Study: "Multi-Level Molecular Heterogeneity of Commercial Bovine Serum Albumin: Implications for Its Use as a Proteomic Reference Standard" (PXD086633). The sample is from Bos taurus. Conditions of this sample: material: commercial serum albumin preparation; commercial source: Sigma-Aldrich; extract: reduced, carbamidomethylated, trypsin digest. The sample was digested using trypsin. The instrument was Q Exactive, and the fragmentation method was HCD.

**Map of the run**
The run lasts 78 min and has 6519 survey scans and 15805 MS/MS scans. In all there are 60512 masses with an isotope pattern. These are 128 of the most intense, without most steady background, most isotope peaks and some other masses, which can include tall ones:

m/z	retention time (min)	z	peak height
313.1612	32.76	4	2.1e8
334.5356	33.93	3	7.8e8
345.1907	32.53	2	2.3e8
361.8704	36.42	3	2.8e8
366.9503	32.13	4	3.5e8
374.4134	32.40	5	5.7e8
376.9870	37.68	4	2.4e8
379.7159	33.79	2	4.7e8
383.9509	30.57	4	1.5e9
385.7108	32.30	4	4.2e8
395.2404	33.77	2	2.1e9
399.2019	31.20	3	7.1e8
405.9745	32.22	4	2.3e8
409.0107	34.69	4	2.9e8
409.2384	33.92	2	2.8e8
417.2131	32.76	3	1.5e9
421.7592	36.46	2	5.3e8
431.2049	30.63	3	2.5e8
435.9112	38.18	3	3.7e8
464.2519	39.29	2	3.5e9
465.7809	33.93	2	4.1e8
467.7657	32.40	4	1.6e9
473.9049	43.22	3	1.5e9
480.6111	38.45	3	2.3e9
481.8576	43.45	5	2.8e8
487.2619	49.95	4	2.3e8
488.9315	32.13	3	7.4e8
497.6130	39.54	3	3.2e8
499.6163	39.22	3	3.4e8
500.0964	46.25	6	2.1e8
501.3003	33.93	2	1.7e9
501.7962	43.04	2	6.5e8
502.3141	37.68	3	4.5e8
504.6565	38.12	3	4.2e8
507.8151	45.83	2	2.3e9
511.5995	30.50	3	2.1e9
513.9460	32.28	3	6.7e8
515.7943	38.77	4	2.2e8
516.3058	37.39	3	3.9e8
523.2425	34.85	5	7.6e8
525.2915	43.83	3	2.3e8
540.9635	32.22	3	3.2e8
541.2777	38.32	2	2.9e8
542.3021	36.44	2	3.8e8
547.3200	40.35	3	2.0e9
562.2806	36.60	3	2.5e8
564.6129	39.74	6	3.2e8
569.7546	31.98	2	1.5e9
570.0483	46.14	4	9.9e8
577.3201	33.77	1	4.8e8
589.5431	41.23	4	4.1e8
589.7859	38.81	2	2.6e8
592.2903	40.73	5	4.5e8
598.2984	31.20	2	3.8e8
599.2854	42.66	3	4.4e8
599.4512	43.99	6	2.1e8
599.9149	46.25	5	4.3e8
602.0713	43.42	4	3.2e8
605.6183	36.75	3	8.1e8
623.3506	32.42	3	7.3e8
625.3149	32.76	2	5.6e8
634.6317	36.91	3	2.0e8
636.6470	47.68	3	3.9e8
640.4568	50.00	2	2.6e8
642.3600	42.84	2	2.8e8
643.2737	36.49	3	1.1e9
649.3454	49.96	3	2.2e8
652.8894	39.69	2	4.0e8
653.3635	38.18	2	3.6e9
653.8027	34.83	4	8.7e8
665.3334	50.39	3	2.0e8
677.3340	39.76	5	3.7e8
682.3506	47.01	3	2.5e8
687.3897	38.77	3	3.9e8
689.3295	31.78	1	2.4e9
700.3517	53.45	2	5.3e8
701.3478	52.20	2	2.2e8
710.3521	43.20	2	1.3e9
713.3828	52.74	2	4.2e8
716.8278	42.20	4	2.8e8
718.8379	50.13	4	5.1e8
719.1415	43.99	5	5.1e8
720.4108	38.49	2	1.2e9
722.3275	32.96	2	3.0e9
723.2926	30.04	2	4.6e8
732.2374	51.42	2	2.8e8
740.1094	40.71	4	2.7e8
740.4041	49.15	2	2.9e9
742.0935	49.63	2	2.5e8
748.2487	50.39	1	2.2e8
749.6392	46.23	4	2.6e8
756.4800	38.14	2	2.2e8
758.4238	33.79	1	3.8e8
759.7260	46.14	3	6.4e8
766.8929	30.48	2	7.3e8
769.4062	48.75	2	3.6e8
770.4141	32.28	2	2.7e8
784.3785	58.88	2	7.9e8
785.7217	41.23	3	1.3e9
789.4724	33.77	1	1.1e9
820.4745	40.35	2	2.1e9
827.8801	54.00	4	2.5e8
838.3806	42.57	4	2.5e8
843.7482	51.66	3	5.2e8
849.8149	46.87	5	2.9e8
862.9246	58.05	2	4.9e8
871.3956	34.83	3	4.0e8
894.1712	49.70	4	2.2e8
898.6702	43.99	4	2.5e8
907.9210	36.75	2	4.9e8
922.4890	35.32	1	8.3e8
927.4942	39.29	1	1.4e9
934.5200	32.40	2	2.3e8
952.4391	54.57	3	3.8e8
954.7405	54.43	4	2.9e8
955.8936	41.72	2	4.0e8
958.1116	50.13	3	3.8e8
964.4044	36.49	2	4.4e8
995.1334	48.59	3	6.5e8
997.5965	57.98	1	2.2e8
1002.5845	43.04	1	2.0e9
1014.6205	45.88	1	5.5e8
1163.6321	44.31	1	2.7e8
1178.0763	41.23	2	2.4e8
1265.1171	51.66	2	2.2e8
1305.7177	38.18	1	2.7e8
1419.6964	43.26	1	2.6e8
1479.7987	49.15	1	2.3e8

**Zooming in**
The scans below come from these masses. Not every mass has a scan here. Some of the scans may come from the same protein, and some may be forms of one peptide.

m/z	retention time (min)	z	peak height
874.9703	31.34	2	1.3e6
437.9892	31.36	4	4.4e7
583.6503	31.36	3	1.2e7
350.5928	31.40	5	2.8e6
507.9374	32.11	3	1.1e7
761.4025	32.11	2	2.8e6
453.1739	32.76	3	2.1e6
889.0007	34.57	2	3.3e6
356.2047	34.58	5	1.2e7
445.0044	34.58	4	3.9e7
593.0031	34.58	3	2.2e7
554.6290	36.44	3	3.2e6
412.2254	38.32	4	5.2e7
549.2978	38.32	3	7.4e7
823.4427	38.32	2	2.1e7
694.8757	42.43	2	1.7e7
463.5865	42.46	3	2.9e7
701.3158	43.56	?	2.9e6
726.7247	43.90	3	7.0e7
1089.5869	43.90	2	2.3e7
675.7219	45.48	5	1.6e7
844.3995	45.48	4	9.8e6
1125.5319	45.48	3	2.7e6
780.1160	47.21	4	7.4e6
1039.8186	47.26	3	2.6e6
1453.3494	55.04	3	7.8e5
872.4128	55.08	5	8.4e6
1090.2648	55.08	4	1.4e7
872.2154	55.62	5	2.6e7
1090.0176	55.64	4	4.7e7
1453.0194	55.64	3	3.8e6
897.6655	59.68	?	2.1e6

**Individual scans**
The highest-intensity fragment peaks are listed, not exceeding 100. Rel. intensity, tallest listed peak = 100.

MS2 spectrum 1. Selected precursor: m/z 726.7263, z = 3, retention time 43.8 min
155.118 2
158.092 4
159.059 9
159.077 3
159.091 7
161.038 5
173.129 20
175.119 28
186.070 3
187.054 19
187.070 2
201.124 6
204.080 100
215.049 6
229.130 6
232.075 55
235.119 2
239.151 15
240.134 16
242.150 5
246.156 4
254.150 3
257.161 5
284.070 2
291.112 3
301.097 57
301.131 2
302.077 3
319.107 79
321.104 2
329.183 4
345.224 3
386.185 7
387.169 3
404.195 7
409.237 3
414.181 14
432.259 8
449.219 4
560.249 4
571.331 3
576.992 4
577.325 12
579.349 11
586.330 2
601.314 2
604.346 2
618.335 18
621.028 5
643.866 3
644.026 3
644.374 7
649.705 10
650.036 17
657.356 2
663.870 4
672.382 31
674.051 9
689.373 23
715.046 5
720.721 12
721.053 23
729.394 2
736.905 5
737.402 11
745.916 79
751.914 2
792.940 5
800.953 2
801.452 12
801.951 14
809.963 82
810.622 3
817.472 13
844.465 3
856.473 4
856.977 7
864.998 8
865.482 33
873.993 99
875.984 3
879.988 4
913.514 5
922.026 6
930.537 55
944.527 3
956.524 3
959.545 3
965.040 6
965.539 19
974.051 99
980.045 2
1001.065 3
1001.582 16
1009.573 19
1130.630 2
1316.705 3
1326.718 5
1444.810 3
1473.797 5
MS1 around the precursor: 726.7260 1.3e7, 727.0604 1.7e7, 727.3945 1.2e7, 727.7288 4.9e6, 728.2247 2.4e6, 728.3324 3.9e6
Assignment: C(cam)ASIQKFGERALKAWSVAR (99%)
Protein: Albumin (ALB, P02769)
What each peak is:
158.092,y1-NH3
159.077,int. AS
159.091,imm W
173.129,int. SI-CO
175.119,y1
187.070,int. GE
201.124,int. SI
204.080,a2
229.130,y2-NH3
232.075,b2
242.150,int. IQ
246.156,y2
257.161,int. QK
291.112,a3
301.097,b3-H2O
319.107,b3
329.183,int. SIQ
345.224,y3
409.237,y7(2+)
414.181,b4-H2O
432.259,y4
560.249,b5
579.349,y10(2+)
601.314,y5-NH3
618.335,y5
643.866,y11(2+)
649.705,y17(3+)
650.036,y17(3+) iso1
663.870,y12-NH3(2+)
672.382,y12(2+)
689.373,y6
720.721,precursor-H2O(3+)
721.053,precursor-NH3(3+)
736.905,y13-H2O(2+)
737.402,y13-NH3(2+)
745.916,y13(2+)
800.953,y14-H2O(2+)
801.452,y14-NH3(2+)
801.951,y14-NH3(2+) iso1
809.963,y14(2+)
817.472,y7
865.482,y15-NH3(2+)
873.993,y15(2+)
922.026,y16-NH3(2+)
965.040,y17-H2O(2+)
965.539,y17-NH3(2+)
974.051,y17(2+)
1001.065,y18-NH3(2+)
1001.582,y9
1009.573,y18(2+)
1326.718,y12-NH3
1473.797,y13-NH3

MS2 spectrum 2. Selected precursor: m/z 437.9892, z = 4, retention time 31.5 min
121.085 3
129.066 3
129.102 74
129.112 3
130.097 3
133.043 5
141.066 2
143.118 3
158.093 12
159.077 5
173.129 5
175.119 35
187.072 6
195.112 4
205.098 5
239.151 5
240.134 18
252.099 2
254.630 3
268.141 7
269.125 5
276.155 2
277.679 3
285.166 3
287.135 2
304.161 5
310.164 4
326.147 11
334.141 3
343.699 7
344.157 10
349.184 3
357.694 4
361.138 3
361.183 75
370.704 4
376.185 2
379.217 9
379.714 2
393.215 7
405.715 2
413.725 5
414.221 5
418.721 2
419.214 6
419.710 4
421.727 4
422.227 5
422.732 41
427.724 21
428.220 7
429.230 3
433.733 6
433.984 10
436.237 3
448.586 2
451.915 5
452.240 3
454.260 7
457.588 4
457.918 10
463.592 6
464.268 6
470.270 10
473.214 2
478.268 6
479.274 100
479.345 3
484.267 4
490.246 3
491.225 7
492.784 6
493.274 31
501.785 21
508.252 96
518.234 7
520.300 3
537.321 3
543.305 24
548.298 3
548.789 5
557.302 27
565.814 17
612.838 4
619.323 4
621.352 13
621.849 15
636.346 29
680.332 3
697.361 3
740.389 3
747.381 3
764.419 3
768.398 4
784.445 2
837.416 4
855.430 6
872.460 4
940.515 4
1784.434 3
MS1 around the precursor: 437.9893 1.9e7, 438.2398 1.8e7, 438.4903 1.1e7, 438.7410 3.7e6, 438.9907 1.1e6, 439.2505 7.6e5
Assignment: QRLRC(cam)ASIQKFGER (99%)
Protein: Albumin (ALB, P02769)
What each peak is:
129.112,imm R
133.043,imm C(cam)
141.066,int. AS-H2O
158.093,y1-NH3
159.077,int. AS
175.119,y1
187.072,int. GE
205.098,int. FG
254.630,y4(2+)
268.141,b2-NH3
277.679,b4(2+)
285.166,b2
287.135,y2-NH3
304.161,y2
310.164,y5-NH3(2+)
334.141,int. FGE
344.157,y3-NH3
349.184,b5-NH3(2+)
357.694,b5(2+)
361.183,y3
393.215,b6(2+)
427.724,b7-H2O(2+)
428.220,b7-NH3(2+)
433.733,precursor-NH3(4+)
433.984,precursor-NH3(4+) iso1
463.592,b11(3+)
484.267,b8-H2O(2+)
490.246,y4-H2O
491.225,y4-NH3
493.274,b8(2+)
508.252,y4
537.321,b4-NH3
548.298,b9-H2O(2+)
548.789,b9-NH3(2+)
557.302,b9(2+)
612.838,b10-NH3(2+)
619.323,y5-NH3
621.352,b10(2+)
621.849,b10(2+) iso1
636.346,y5
697.361,b5-NH3
747.381,y6-NH3
764.419,y6
768.398,b6-NH3
855.430,b7-NH3
872.460,b7

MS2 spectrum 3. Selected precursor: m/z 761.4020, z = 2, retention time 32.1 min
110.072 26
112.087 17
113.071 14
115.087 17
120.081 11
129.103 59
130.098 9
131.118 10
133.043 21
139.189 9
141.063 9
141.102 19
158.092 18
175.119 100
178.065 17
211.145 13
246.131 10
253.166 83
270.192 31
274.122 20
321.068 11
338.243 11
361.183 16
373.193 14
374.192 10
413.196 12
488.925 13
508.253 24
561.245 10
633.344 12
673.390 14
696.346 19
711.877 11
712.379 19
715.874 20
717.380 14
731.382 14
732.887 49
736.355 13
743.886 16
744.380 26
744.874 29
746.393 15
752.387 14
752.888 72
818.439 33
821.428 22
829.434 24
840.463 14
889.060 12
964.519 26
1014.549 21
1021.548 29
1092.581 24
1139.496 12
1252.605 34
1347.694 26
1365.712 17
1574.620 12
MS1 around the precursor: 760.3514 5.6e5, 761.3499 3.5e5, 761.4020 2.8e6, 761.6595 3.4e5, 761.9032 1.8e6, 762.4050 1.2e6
Relative to scan 2, the neutral mass is about 227.14 Da lighter. The peaks in common include scan 2's y1, y3 and y4.
Assignment: LRC(cam)ASIQK(cam)FGER (90%)
Protein: Albumin (ALB, P02769)
What each peak is:
112.087,imm R-NH3
120.081,imm F
133.043,imm C(cam)
158.092,y1-NH3
175.119,y1
253.166,b2-NH3
270.192,b2
361.183,y3
413.196,b3-NH3
508.253,y4
696.346,y11-NH3(2+)
752.387,precursor-H2O(2+)
752.888,precursor-NH3(2+)
821.428,y6
829.434,b7
1014.549,b8
1021.548,y8
1092.581,y9
1252.605,y10
1347.694,b11

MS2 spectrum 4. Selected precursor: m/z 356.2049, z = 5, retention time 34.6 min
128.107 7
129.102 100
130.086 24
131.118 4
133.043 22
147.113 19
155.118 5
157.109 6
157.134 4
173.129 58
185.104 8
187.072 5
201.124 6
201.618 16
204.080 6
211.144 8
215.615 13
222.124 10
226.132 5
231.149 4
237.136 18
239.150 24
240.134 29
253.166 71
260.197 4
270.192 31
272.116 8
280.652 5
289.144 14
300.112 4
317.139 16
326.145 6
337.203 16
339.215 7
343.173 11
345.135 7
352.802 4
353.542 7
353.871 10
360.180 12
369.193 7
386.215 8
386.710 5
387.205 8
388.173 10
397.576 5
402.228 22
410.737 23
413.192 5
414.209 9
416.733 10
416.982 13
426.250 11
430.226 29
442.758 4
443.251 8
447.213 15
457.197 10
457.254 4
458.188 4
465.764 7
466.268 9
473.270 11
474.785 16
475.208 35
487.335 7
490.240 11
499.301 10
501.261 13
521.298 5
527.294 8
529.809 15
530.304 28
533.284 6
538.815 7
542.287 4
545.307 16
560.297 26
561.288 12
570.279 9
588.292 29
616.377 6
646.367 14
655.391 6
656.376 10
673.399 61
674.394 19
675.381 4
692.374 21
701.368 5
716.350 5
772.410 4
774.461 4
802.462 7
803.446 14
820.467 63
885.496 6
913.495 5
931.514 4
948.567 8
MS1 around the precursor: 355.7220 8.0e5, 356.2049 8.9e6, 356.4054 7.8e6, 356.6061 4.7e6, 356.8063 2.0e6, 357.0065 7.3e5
Assignment: LRC(cam)ASIQKFGERALK (99%)
Protein: Albumin (ALB, P02769)
What each peak is:
129.102,y1-H2O
130.086,y1-NH3
133.043,imm C(cam)
147.113,y1
173.129,int. SI-CO
187.072,int. GE
201.124,int. SI
215.615,b3(2+)
253.166,b2-NH3
260.197,y2
270.192,b2
289.144,int. RC(cam)-CO
317.139,int. RC(cam)
337.203,y6(2+)
343.173,int. GER
352.802,precursor-NH3(5+)
388.173,int. RC(cam)A
402.228,a3
410.737,y7(2+)
413.192,b3-NH3
414.209,int. GERA
426.250,y11(3+)
430.226,b3
466.268,y8-NH3(2+)
474.785,y8(2+)
475.208,int. RC(cam)AS
487.335,y4
490.240,int. FGER
501.261,b4
529.809,y9-H2O(2+)
530.304,y9-NH3(2+)
538.815,y9(2+)
560.297,a5
570.279,b5-H2O
588.292,b5
616.377,y5
655.391,y6-H2O
656.376,y6-NH3
673.399,y6
674.394,y12(2+)
802.462,y7-H2O
803.446,y7-NH3
820.467,y7
948.567,y8

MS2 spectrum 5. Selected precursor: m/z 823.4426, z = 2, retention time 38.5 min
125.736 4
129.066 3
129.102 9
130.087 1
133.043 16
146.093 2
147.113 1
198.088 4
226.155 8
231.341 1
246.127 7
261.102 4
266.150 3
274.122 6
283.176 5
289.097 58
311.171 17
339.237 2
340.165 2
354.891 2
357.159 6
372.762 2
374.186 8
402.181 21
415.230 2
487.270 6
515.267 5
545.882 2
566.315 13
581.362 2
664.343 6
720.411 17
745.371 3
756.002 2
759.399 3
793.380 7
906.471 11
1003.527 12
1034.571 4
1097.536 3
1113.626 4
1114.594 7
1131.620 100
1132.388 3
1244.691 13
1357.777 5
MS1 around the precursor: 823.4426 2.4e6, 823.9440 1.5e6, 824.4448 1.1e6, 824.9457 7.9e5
Assignment: GAC(cam)LLPKIETMREK (99%)
Protein: Albumin (ALB, P02769)
What each peak is:
129.066,b2
129.102,y1-H2O
130.087,y1-NH3
133.043,imm C(cam)
147.113,y1
226.155,int. PK
246.127,int. C(cam)L-CO
261.102,a3
274.122,int. C(cam)L
289.097,b3
339.237,int. LPK
374.186,a4
402.181,b4
415.230,y3-NH3
487.270,a5
515.267,b5
566.315,y9(2+)
664.343,y5
759.399,y12(2+)
793.380,y6
906.471,y7
1034.571,y8
1113.626,y9-H2O
1114.594,y9-NH3
1131.620,y9
1244.691,y10
1357.777,y11

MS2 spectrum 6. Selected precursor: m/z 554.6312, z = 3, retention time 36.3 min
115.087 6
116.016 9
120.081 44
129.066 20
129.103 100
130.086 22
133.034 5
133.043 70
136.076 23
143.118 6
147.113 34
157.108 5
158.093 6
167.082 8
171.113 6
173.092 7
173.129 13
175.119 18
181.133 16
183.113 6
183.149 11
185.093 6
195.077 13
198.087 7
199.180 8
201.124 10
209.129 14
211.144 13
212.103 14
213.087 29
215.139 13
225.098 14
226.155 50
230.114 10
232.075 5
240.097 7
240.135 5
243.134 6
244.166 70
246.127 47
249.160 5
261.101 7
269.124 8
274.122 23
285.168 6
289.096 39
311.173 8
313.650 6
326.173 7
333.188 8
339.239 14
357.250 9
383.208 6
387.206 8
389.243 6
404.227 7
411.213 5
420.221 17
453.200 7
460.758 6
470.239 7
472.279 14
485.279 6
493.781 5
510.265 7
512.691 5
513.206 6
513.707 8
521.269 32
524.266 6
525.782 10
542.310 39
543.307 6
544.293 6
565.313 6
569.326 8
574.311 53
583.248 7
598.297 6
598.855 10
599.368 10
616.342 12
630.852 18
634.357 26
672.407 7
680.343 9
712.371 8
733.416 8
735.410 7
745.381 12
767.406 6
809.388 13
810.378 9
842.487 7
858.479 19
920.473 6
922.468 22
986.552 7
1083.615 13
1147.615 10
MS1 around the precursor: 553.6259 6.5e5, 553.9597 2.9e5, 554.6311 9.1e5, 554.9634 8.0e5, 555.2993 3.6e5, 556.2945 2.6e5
Relative to scan 5, this peptide measures about 16.00 Da heavier. Shared peaks include scan 5's b2, b3 and y1. Shifted by that mass, divided by the ion's charge: that scan's y5 to 680.343, y6 to 809.388, y7 to 922.468, y9 to 1147.615, y9(2+) to 574.311.
Assignment: GAC(cam)LLPKIETM(ox)REK (99%)
Protein: Albumin (ALB, P02769)
What each peak is:
129.066,b2
129.103,y1-H2O
130.086,y1-NH3
133.043,imm C(cam)
147.113,y1
261.101,a3
289.096,b3
525.782,y8(2+)
542.310,y9-CH4SO(2+)
574.311,y9(2+)
598.855,y10-CH4SO(2+)
616.342,y5-CH4SO
630.852,y10(2+)
680.343,y5
735.410,y12-CH4SO(2+)
745.381,y6-CH4SO
767.406,y12(2+)
809.388,y6
922.468,y7
1083.615,y9-CH4SO
1147.615,y9

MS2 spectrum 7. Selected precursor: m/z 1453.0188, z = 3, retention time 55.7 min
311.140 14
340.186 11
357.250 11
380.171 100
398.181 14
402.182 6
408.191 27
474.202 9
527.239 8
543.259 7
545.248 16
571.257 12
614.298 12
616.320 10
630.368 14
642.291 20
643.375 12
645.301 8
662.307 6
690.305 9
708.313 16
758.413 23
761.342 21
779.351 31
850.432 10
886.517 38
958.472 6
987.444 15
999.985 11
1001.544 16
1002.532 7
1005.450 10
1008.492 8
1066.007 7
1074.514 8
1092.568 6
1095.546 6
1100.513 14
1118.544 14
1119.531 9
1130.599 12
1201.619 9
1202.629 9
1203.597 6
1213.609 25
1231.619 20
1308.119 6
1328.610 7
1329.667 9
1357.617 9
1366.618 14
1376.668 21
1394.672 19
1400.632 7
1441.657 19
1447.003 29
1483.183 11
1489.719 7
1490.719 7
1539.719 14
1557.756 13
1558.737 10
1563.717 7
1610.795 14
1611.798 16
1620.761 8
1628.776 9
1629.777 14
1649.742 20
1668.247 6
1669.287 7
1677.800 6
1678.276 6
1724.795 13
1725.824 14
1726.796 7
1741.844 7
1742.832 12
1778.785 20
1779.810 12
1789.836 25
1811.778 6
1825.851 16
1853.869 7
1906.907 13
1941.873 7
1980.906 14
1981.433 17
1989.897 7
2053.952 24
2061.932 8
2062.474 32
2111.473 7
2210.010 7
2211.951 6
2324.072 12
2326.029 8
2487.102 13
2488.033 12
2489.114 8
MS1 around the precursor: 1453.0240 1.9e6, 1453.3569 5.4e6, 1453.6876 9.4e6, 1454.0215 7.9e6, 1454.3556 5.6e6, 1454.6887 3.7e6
Assignment: HPYFYAPELLYYANKYNGVFQEC(cam)C(cam)QAEDKGAC(cam)LLPK (99%)
Protein: Albumin (ALB, P02769)
What each peak is:
311.140,int. YF
340.186,int. PEL
357.250,y3
380.171,b3-H2O
398.181,b3
402.182,int. GAC(cam)L
408.191,int. PYF
474.202,int. YFY
527.239,b4-H2O
545.248,b4
571.257,int. PYFY
616.320,b10(2+)
630.368,y5
642.291,int. PYFYA
690.305,b5-H2O
708.313,b5
758.413,y7
761.342,b6-H2O
779.351,b6
886.517,y8
987.444,b8-H2O
1001.544,y9
1005.450,b8
1008.492,b16-H2O(2+)
1066.007,b17-NH3(2+)
1074.514,b17(2+)
1100.513,b9-H2O
1118.544,b9
1130.599,y10
1201.619,y11
1202.629,y11 iso1
1213.609,b10-H2O
1231.619,b10
1308.119,y22(2+)
1329.667,y12
1376.668,b11-H2O
1394.672,b11
1400.632,y24(2+)
1447.003,precursor-H2O(3+)
1489.719,y13
1490.719,y13 iso1
1539.719,b12-H2O
1557.756,b12
1563.717,y26(2+)
1610.795,b13-H2O
1611.798,b13-H2O iso1
1628.776,b13
1629.777,b13 iso1
1649.742,y14
1724.795,b14-H2O
1725.824,b14-NH3
1742.832,b14
1778.785,y15
1789.836,y30(2+)
1853.869,b15-NH3
1906.907,y32(2+)
2053.952,y17
2061.932,y34(2+)
2210.010,y19
2324.072,y20
2487.102,y21

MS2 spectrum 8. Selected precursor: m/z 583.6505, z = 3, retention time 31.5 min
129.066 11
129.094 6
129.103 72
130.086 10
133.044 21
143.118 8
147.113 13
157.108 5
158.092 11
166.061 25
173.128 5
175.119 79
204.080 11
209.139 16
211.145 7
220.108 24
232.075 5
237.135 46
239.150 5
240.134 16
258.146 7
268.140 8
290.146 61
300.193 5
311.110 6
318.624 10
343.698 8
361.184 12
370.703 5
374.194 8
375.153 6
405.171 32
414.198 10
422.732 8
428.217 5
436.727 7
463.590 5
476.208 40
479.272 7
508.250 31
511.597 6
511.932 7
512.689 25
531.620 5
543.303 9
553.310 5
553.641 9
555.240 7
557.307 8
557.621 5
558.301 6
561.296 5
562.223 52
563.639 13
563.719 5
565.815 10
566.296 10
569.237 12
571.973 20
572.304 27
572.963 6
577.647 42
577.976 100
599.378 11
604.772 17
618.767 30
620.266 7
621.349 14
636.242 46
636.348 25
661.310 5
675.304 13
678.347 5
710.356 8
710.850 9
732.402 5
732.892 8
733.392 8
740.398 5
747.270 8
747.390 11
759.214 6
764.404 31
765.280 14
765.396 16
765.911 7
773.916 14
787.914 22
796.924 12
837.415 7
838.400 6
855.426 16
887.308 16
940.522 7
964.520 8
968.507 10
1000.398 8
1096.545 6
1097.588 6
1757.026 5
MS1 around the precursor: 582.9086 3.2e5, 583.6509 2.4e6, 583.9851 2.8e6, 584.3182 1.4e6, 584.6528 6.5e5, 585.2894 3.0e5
The same neutral mass as scan 2, in a different charge state and at about the same time. The peaks in common include scan 2's b9(2+), b10(2+), y1, y3, y4, y5 and y6.
Assignment: QRLRC(cam)ASIQKFGER (99%)
Protein: Albumin (ALB, P02769)
What each peak is:
133.044,imm C(cam)
157.108,y1-H2O
158.092,y1-NH3
175.119,y1
268.140,b2-NH3
361.184,y3
374.194,y6-NH3(2+)
428.217,b7-NH3(2+)
436.727,b7(2+)
508.250,y4
557.307,b9(2+)
577.647,precursor-H2O(3+)
577.976,precursor-NH3(3+)
621.349,b10(2+)
636.348,y5
732.892,y12(2+)
733.392,y12(2+) iso1
747.390,y6-NH3
764.404,y6
787.914,b13(2+)
855.426,b7-NH3
964.520,y8
968.507,b8-NH3

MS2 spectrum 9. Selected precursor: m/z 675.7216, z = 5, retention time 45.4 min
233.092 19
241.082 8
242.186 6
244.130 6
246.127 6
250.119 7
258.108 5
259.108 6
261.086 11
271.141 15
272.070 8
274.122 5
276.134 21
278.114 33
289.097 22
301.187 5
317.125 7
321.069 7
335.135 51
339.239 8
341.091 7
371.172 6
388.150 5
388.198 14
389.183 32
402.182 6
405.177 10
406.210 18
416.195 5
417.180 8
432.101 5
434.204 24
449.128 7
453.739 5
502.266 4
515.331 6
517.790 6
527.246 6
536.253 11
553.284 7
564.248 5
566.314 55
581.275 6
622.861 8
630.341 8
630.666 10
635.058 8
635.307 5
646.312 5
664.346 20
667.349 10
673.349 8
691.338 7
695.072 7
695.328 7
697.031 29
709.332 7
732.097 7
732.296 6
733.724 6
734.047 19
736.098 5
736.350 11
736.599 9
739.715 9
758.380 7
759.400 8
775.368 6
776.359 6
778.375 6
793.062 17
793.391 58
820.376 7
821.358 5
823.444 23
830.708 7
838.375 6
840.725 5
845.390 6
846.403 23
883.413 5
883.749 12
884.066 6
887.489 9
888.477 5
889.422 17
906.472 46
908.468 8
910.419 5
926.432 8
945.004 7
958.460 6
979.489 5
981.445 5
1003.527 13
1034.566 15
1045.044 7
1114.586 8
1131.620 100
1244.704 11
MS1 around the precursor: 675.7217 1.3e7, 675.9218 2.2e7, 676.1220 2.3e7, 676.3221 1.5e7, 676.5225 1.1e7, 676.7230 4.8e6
Compared with scan 5, the neutral mass is about 1728.70 Da heavier. Shared peaks include scan 5's y5, y6, y7, y8, y9, y9(2+) and y10.
Assignment: YNGVFQEC(cam)C(cam)QAEDKGAC(cam)LLPKIETMREK (99%)
Protein: Albumin (ALB, P02769)
What each peak is:
242.186,int. KI
244.130,int. DK
246.127,int. C(cam)L-CO
250.119,a2
258.108,int. QE
261.086,b2-NH3
271.141,int. NGV
274.122,int. C(cam)L
276.134,int. FQ
278.114,b2
289.097,int. C(cam)Q
317.125,b3-H2O
321.069,int. C(cam)C(cam)
335.135,b3
339.239,int. LPK
402.182,int. GAC(cam)L
405.177,int. FQE
406.210,a4
416.195,b4-H2O
417.180,b4-NH3
434.204,b4
449.128,int. C(cam)C(cam)Q
453.739,y7(2+)
517.790,y8(2+)
564.248,b5-NH3
566.314,y9(2+)
581.275,b5
622.861,y10(2+)
630.341,y16(3+)
664.346,y5
673.349,y17(3+)
697.031,y18(3+)
709.332,b6
739.715,y19(3+)
776.359,y6-NH3
793.062,y20(3+)
793.391,y6
823.444,y14(2+)
838.375,b7
846.403,y21(3+)
887.489,y15(2+)
889.422,y22(3+)
906.472,y7
945.004,y16(2+)
1034.566,y8
1045.044,y18(2+)
1114.586,y9-NH3
1131.620,y9
1244.704,y10

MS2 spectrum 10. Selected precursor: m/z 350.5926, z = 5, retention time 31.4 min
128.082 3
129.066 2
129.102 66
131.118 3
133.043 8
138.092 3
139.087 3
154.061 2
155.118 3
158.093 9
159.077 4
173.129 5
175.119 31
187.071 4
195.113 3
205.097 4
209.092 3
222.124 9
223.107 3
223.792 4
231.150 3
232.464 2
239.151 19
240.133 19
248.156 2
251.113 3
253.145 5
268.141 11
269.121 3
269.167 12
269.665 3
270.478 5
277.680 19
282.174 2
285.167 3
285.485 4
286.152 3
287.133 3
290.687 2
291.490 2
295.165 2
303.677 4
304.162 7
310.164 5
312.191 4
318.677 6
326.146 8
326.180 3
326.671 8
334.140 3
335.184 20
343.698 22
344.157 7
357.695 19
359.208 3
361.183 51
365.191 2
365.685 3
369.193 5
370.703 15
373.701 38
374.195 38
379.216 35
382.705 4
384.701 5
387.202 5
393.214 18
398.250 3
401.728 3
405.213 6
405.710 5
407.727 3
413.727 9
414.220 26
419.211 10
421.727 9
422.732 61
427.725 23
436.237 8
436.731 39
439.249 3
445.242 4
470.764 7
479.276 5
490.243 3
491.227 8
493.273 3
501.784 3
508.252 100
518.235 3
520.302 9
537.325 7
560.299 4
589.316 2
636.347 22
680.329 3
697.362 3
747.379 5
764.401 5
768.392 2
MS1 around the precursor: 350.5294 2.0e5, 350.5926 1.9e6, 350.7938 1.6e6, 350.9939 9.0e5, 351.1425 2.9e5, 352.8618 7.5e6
The same neutral mass as scan 2, at another charge and at about the same time. Recurring here: that scan's b6(2+), b8(2+), y1, y2, y3, y4, y5 and y6.
Assignment: QRLRC(cam)ASIQKFGER (99%)
Protein: Albumin (ALB, P02769)
What each peak is:
133.043,imm C(cam)
158.093,y1-NH3
159.077,int. AS
175.119,y1
187.071,int. GE
205.097,int. FG
268.141,b2-NH3
269.167,b4-NH3(2+)
277.680,b4(2+)
285.167,b2
286.152,y2-H2O
287.133,y2-NH3
291.490,b7(3+)
304.162,y2
310.164,y5-NH3(2+)
318.677,y5(2+)
334.140,int. FGE
344.157,y3-NH3
357.695,b5(2+)
361.183,y3
373.701,y6-H2O(2+)
374.195,y6-NH3(2+)
382.705,y6(2+)
384.701,b6-NH3(2+)
393.214,b6(2+)
398.250,b3
427.725,b7-H2O(2+)
436.731,b7(2+)
439.249,y7(2+)
490.243,y4-H2O
491.227,y4-NH3
493.273,b8(2+)
508.252,y4
537.325,b4-NH3
636.347,y5
697.362,b5-NH3
747.379,y6-NH3
764.401,y6
768.392,b6-NH3

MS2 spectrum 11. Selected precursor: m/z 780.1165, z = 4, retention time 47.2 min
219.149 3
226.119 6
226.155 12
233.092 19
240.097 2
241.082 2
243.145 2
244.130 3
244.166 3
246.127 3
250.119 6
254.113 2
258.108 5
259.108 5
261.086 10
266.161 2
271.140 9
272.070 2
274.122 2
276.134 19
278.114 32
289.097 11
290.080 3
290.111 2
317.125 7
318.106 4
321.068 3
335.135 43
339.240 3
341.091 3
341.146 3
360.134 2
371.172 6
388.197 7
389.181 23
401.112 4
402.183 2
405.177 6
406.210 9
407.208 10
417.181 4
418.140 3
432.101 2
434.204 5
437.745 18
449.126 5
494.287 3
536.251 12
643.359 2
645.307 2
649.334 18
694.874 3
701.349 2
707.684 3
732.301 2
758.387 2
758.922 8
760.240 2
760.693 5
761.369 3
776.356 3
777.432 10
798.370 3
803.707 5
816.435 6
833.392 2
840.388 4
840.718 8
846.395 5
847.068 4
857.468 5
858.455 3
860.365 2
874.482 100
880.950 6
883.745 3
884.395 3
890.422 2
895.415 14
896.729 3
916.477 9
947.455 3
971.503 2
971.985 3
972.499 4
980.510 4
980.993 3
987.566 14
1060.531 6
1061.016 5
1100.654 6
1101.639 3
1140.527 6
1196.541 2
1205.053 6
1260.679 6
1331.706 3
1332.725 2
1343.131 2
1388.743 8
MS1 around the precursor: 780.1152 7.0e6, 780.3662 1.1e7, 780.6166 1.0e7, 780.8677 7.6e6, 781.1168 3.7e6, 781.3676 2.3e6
Compared with scan 9, this peptide measures about 257.13 Da lighter. Shared peaks include that scan's b2, b3 and b4. Moved by the same mass: that scan's y5 to 407.208 (y3 here), y6 to 536.251 (y4 here), y7 to 649.334 (y5 here), y8 to 777.432 (y6 here), y9 to 874.482 (y7 here).
Assignment: YNGVFQEC(cam)C(cam)QAEDKGAC(cam)LLPKIETMR (99%)
Protein: Albumin (ALB, P02769)
What each peak is:
226.155,int. PK
240.097,int. QE-H2O
244.130,int. DK
246.127,int. C(cam)L-CO
250.119,a2
258.108,int. QE
261.086,b2-NH3
271.140,int. NGV
272.070,int. EC(cam)-H2O
274.122,int. C(cam)L
276.134,int. FQ
278.114,b2
289.097,int. C(cam)Q
290.080,int. EC(cam)
317.125,b3-H2O
318.106,b3-NH3
321.068,int. C(cam)C(cam)
335.135,b3
339.240,int. LPK
360.134,int. C(cam)QA
402.183,int. GAC(cam)L
405.177,int. FQE
406.210,a4
407.208,y3
417.181,b4-NH3
418.140,int. QEC(cam)
434.204,b4
437.745,y7(2+)
449.126,int. C(cam)C(cam)Q
494.287,y8(2+)
536.251,y4
649.334,y5
694.874,y12(2+)
758.922,y13(2+)
760.693,y19(3+)
777.432,y6
803.707,y20(3+)
816.435,y14(2+)
846.395,y21(3+)
874.482,y7
880.950,y15(2+)
895.415,y22(3+)
916.477,y16(2+)
947.455,y24(3+)
971.503,y17-H2O(2+)
971.985,y17-NH3(2+)
980.510,y17(2+)
987.566,y8
1100.654,y9
1140.527,y19(2+)
1196.541,y20-NH3(2+)
1205.053,y20(2+)
1260.679,y10
1331.706,y11
1388.743,y12

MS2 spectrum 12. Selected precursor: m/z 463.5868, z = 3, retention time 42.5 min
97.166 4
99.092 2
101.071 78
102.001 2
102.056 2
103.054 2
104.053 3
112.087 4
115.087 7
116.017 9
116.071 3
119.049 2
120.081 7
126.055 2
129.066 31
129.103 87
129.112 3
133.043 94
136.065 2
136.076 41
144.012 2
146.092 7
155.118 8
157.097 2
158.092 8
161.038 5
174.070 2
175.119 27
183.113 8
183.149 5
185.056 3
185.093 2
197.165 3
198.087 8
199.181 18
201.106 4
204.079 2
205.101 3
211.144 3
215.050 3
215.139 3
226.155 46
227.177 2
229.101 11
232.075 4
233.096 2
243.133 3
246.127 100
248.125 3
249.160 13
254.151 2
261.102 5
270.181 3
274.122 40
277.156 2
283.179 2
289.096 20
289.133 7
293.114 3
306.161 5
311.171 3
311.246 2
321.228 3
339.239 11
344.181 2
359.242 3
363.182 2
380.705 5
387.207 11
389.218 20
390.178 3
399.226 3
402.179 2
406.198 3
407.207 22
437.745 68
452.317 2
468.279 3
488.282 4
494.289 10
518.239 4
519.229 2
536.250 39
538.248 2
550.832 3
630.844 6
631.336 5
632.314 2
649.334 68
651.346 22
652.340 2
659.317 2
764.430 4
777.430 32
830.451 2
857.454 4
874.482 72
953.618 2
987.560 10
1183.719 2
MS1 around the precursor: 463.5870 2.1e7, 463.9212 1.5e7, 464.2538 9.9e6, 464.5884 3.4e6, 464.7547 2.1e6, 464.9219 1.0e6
Relative to scan 5, this peptide measures about 257.13 Da lighter. Shared peaks include that scan's b2, b3 and b4. Shifted by that mass: scan 5's y5 to 407.207 (y3 here), y6 to 536.250 (y4 here), y7 to 649.334 (y5 here), y8 to 777.430 (y6 here), y9 to 874.482 (y7 here).
Assignment: GAC(cam)LLPKIETMR (99%)
Protein: Albumin (ALB, P02769)
What each peak is:
101.071,a2
102.056,imm E
104.053,imm M
112.087,imm R-NH3
129.066,b2
129.112,imm R
133.043,imm C(cam)
158.092,y1-NH3
175.119,y1
183.149,int. LP-CO
199.181,int. LL-CO
204.079,int. AC(cam)-CO
205.101,int. TM-CO
211.144,int. LP
215.139,int. IE-CO
226.155,int. PK
227.177,int. LL
232.075,int. AC(cam)
233.096,int. TM
243.133,int. IE
246.127,int. C(cam)L-CO
261.102,a3
274.122,int. C(cam)L
289.096,b3
289.133,y2-NH3
306.161,y2
339.239,int. LPK
344.181,int. IET
380.705,y6-NH3(2+)
387.207,int. C(cam)LL
389.218,y6(2+)
390.178,y3-NH3
402.179,b4
407.207,y3
437.745,y7(2+)
468.279,int. PKIE
494.289,y8(2+)
518.239,y4-H2O
536.250,y4
550.832,y9(2+)
630.844,y10(2+)
649.334,y5
777.430,y6
857.454,y7-NH3
874.482,y7
987.560,y8
Likely interfering peptide: YLYEIAR (2+), giving b2 277.156, y3 359.242, y4 488.282, y5 651.346, y6 764.430

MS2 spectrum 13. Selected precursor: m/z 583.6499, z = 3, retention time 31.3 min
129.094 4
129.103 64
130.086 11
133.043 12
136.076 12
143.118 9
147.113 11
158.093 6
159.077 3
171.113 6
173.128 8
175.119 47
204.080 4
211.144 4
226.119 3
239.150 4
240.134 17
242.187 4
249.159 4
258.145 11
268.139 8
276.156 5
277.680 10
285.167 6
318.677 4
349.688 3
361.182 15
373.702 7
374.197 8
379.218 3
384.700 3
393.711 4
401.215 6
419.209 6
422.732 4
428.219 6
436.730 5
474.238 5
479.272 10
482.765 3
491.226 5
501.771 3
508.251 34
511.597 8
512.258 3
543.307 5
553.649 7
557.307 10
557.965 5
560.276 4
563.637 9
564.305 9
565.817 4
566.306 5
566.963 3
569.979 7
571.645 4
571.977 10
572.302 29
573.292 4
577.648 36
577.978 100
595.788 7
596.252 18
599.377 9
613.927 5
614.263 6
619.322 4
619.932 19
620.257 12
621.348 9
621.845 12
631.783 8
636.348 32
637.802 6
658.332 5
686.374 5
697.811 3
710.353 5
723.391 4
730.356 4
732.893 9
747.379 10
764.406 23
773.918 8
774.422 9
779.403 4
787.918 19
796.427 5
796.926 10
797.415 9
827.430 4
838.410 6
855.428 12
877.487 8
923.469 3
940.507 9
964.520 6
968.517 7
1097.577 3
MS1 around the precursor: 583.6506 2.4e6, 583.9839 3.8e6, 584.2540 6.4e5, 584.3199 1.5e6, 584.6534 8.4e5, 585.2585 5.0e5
Same neutral mass as scan 2, at another charge and at about the same time. Recurring here: that scan's b4(2+), b9(2+), b10(2+), y1, y3, y4, y5 and y6.
Assignment: QRLRC(cam)ASIQKFGER (99%)
Protein: Albumin (ALB, P02769)
What each peak is:
133.043,imm C(cam)
158.093,y1-NH3
159.077,int. AS
175.119,y1
268.139,b2-NH3
277.680,b4(2+)
285.167,b2
318.677,y5(2+)
361.182,y3
373.702,y6-H2O(2+)
374.197,y6-NH3(2+)
384.700,b6-NH3(2+)
428.219,b7-NH3(2+)
436.730,b7(2+)
482.765,y8(2+)
491.226,y4-NH3
508.251,y4
557.307,b9(2+)
577.648,precursor-H2O(3+)
577.978,precursor-NH3(3+)
619.322,y5-NH3
621.348,b10(2+)
621.845,b10(2+) iso1
636.348,y5
686.374,b11-NH3(2+)
723.391,b12(2+)
732.893,y12(2+)
747.379,y6-NH3
764.406,y6
779.403,b13-NH3(2+)
787.918,b13(2+)
855.428,b7-NH3
877.487,y7
964.520,y8
968.517,b8-NH3

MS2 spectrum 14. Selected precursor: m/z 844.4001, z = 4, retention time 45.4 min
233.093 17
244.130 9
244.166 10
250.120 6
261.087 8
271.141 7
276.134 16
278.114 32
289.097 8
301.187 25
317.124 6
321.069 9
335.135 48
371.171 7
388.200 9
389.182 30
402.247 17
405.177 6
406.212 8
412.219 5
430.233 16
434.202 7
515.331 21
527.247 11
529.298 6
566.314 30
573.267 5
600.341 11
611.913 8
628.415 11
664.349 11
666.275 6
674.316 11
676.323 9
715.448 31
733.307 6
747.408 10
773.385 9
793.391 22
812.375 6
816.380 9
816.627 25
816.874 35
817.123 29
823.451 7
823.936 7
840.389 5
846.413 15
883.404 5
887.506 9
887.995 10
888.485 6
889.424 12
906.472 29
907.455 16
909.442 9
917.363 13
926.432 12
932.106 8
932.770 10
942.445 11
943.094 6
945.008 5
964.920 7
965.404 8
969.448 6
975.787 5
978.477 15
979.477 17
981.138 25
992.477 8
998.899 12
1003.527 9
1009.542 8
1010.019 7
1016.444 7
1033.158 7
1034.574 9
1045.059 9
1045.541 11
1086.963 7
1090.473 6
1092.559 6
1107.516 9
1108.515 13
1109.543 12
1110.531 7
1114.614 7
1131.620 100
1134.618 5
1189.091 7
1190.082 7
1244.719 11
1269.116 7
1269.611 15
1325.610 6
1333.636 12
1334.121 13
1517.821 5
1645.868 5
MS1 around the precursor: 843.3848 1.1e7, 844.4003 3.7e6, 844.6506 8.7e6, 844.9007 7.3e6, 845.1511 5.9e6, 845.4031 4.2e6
The same neutral mass as scan 9, in a different charge state and at about the same time. Shared peaks include scan 9's y9(2+), y10, y14(2+), y15(2+), y16(2+), y18(2+), y21(3+) and y22(3+).
Assignment: YNGVFQEC(cam)C(cam)QAEDKGAC(cam)LLPKIETMREK (99%)
Protein: Albumin (ALB, P02769)
What each peak is:
250.120,a2
261.087,b2-NH3
271.141,int. NGV
278.114,b2
289.097,int. GAC(cam)
317.124,b3-H2O
335.135,b3
388.200,y6-H2O(2+)
405.177,int. FQE
406.212,a4
434.202,b4
566.314,y9(2+)
664.349,y5
793.391,y6
823.451,y14(2+)
846.413,y21(3+)
887.506,y15(2+)
889.424,y22(3+)
906.472,y7
932.106,y23(3+)
945.008,y16(2+)
981.138,y24(3+)
1009.542,y17(2+)
1033.158,y26(3+)
1034.574,y8
1045.059,y18(2+)
1114.614,y9-NH3
1131.620,y9
1189.091,y20(2+)
1244.719,y10
1269.116,y21(2+)
1269.611,y21(2+) iso1
1333.636,y22(2+)
1517.821,y12
1645.868,y14

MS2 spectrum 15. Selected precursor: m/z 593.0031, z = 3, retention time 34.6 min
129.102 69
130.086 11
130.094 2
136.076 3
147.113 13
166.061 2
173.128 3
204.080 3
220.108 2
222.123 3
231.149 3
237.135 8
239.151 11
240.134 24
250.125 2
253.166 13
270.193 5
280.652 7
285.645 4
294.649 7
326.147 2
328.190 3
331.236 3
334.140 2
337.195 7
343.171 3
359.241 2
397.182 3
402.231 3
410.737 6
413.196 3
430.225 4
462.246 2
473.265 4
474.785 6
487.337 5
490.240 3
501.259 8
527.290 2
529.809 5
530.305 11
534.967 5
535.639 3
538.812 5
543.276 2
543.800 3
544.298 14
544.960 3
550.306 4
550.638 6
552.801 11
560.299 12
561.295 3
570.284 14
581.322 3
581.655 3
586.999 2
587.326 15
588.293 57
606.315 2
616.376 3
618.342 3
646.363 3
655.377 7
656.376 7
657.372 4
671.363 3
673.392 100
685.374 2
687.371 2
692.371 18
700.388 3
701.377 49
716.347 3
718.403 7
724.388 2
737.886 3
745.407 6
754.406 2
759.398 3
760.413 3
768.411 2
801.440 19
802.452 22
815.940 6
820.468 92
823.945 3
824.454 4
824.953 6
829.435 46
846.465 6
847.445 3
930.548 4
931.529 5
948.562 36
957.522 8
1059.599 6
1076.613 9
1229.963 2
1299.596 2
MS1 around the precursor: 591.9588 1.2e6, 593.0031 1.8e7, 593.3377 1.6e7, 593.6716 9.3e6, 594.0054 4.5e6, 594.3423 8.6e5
The same neutral mass as scan 4, at another charge and at about the same time. Recurring here: scan 4's y4, y5, y6, y7, y7(2+), y8, y8(2+) and y9(2+).
Assignment: LRC(cam)ASIQKFGERALK (99%)
Protein: Albumin (ALB, P02769)
What each peak is:
129.102,y1-H2O
130.086,y1-NH3
147.113,y1
253.166,b2-NH3
270.193,b2
285.645,b5-H2O(2+)
294.649,b5(2+)
331.236,y3
334.140,int. FGE
343.171,int. GER
402.231,a3
410.737,y7(2+)
413.196,b3-NH3
430.225,b3
473.265,a4
474.785,y8(2+)
487.337,y4
490.240,int. FGER
501.259,b4
529.809,y9-H2O(2+)
530.305,y9-NH3(2+)
538.812,y9(2+)
543.800,b9-H2O(2+)
544.298,b9-NH3(2+)
552.801,b9(2+)
560.299,a5
570.284,b5-H2O
581.322,b10(2+)
586.999,precursor-H2O(3+)
587.326,precursor-NH3(3+)
588.293,b5
616.376,y5
656.376,y6-NH3
673.392,y6
701.377,b6
745.407,y13-H2O(2+)
754.406,y13(2+)
759.398,b13(2+)
801.440,a7
802.452,y7-H2O
815.940,b14(2+)
820.468,y7
823.945,y14-NH3(2+)
824.454,y14-NH3(2+) iso1
824.953,y14-NH3(2+) iso2
829.435,b7
930.548,y8-H2O
931.529,y8-NH3
948.562,y8
957.522,b8
1059.599,y9-NH3
1076.613,y9

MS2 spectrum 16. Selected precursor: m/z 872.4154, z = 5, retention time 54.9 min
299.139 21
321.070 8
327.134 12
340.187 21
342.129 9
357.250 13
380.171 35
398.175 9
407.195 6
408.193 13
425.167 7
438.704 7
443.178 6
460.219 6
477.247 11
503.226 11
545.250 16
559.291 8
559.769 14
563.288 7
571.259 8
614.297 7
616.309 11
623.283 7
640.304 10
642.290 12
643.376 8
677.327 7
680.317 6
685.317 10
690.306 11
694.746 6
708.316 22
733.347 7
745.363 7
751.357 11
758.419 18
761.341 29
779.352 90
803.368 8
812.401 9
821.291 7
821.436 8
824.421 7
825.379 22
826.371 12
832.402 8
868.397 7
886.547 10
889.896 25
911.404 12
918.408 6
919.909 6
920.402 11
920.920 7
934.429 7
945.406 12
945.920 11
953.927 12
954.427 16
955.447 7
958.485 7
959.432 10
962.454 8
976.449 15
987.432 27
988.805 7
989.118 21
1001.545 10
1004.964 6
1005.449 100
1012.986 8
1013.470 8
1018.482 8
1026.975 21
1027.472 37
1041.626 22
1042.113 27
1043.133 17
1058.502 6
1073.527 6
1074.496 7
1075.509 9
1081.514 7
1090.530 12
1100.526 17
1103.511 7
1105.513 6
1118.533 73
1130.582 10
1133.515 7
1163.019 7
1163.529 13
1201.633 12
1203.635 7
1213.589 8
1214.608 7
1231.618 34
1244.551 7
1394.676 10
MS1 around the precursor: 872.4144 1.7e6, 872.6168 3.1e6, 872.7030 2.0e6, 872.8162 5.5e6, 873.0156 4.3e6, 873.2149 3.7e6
Compared with scan 7, the neutral mass is about 1.01 Da heavier. The peaks in common include scan 7's b10, b10(2+), b11, y3, y7, y9, y10 and y11.
Assignment: HPYFYAPELLYYANKYN(deam)GVFQEC(cam)C(cam)QAEDKGAC(cam)LLPK (95%)
Protein: Albumin (ALB, P02769)
What each peak is:
299.139,int. YY-CO
321.070,int. C(cam)C(cam)
327.134,int. YY
340.187,int. PEL
357.250,y3
380.171,b3-H2O
407.195,int. KYN(deam)
408.193,int. PYF
438.704,b7(2+)
477.247,int. YANK
503.226,b8(2+)
545.250,b4
559.769,b9(2+)
571.259,int. PYFY
616.309,b10(2+)
642.290,int. PYFYA
680.317,a5
685.317,y17(3+)
690.306,b5-H2O
708.316,b5
745.363,y13(2+)
751.357,a6
758.419,y7
761.341,b6-H2O
779.352,b6
825.379,y14(2+)
889.896,y15(2+)
934.429,y24(3+)
945.406,y16-NH3(2+)
953.927,y16(2+)
954.427,y16(2+) iso1
987.432,b8-H2O
1001.545,y9
1005.449,b8
1027.472,y17(2+)
1043.133,y26(3+)
1090.530,a9
1100.526,b9-H2O
1103.511,b18(2+)
1105.513,y19(2+)
1118.533,b9
1130.582,y10
1163.019,y20(2+)
1163.529,y20(2+) iso1
1201.633,y11
1231.618,b10
1244.551,y21(2+)
1394.676,b11

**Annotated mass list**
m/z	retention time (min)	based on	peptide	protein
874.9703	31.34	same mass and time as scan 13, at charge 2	QRLRC(cam)ASIQKFGER	ALB
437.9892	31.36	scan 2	QRLRC(cam)ASIQKFGER	ALB
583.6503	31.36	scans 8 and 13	QRLRC(cam)ASIQKFGER	ALB
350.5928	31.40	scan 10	QRLRC(cam)ASIQKFGER	ALB
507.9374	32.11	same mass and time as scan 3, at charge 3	LRC(cam)ASIQK(cam)FGER	ALB
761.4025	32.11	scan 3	LRC(cam)ASIQK(cam)FGER	ALB
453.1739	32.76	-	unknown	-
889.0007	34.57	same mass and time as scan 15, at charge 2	LRC(cam)ASIQKFGERALK	ALB
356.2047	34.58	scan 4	LRC(cam)ASIQKFGERALK	ALB
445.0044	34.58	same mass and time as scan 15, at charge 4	LRC(cam)ASIQKFGERALK	ALB
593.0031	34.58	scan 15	LRC(cam)ASIQKFGERALK	ALB
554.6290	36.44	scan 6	GAC(cam)LLPKIETM(ox)REK	ALB
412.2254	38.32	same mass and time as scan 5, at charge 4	GAC(cam)LLPKIETMREK	ALB
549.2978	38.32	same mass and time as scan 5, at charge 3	GAC(cam)LLPKIETMREK	ALB
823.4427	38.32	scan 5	GAC(cam)LLPKIETMREK	ALB
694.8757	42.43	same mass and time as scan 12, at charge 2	GAC(cam)LLPKIETMR	ALB
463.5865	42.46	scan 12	GAC(cam)LLPKIETMR	ALB
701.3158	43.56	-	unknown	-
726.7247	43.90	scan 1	C(cam)ASIQKFGERALKAWSVAR	ALB
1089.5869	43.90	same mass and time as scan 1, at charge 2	C(cam)ASIQKFGERALKAWSVAR	ALB
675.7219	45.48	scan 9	YNGVFQEC(cam)C(cam)QAEDKGAC(cam)LLPKIETMREK	ALB
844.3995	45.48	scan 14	YNGVFQEC(cam)C(cam)QAEDKGAC(cam)LLPKIETMREK	ALB
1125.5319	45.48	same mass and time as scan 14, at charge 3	YNGVFQEC(cam)C(cam)QAEDKGAC(cam)LLPKIETMREK	ALB
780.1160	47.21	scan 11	YNGVFQEC(cam)C(cam)QAEDKGAC(cam)LLPKIETMR	ALB
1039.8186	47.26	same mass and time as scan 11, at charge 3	YNGVFQEC(cam)C(cam)QAEDKGAC(cam)LLPKIETMR	ALB
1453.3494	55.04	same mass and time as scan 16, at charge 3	HPYFYAPELLYYANKYN(deam)GVFQEC(cam)C(cam)QAEDKGAC(cam)LLPK	ALB
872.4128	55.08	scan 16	HPYFYAPELLYYANKYN(deam)GVFQEC(cam)C(cam)QAEDKGAC(cam)LLPK	ALB
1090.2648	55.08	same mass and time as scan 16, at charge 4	HPYFYAPELLYYANKYN(deam)GVFQEC(cam)C(cam)QAEDKGAC(cam)LLPK	ALB
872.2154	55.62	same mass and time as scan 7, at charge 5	HPYFYAPELLYYANKYNGVFQEC(cam)C(cam)QAEDKGAC(cam)LLPK	ALB
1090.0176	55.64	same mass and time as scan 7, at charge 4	HPYFYAPELLYYANKYNGVFQEC(cam)C(cam)QAEDKGAC(cam)LLPK	ALB
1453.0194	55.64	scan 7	HPYFYAPELLYYANKYNGVFQEC(cam)C(cam)QAEDKGAC(cam)LLPK	ALB
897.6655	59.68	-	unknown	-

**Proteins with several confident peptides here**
- Scans 1, 2, 3, 4, 5, 6, 7, 8, 9, 10, 11, 12, 13, 14, 15 and 16: 9 peptides of Albumin (ALB, P02769). These scans cover residues 169-211 and 219-241 of its 607 residues.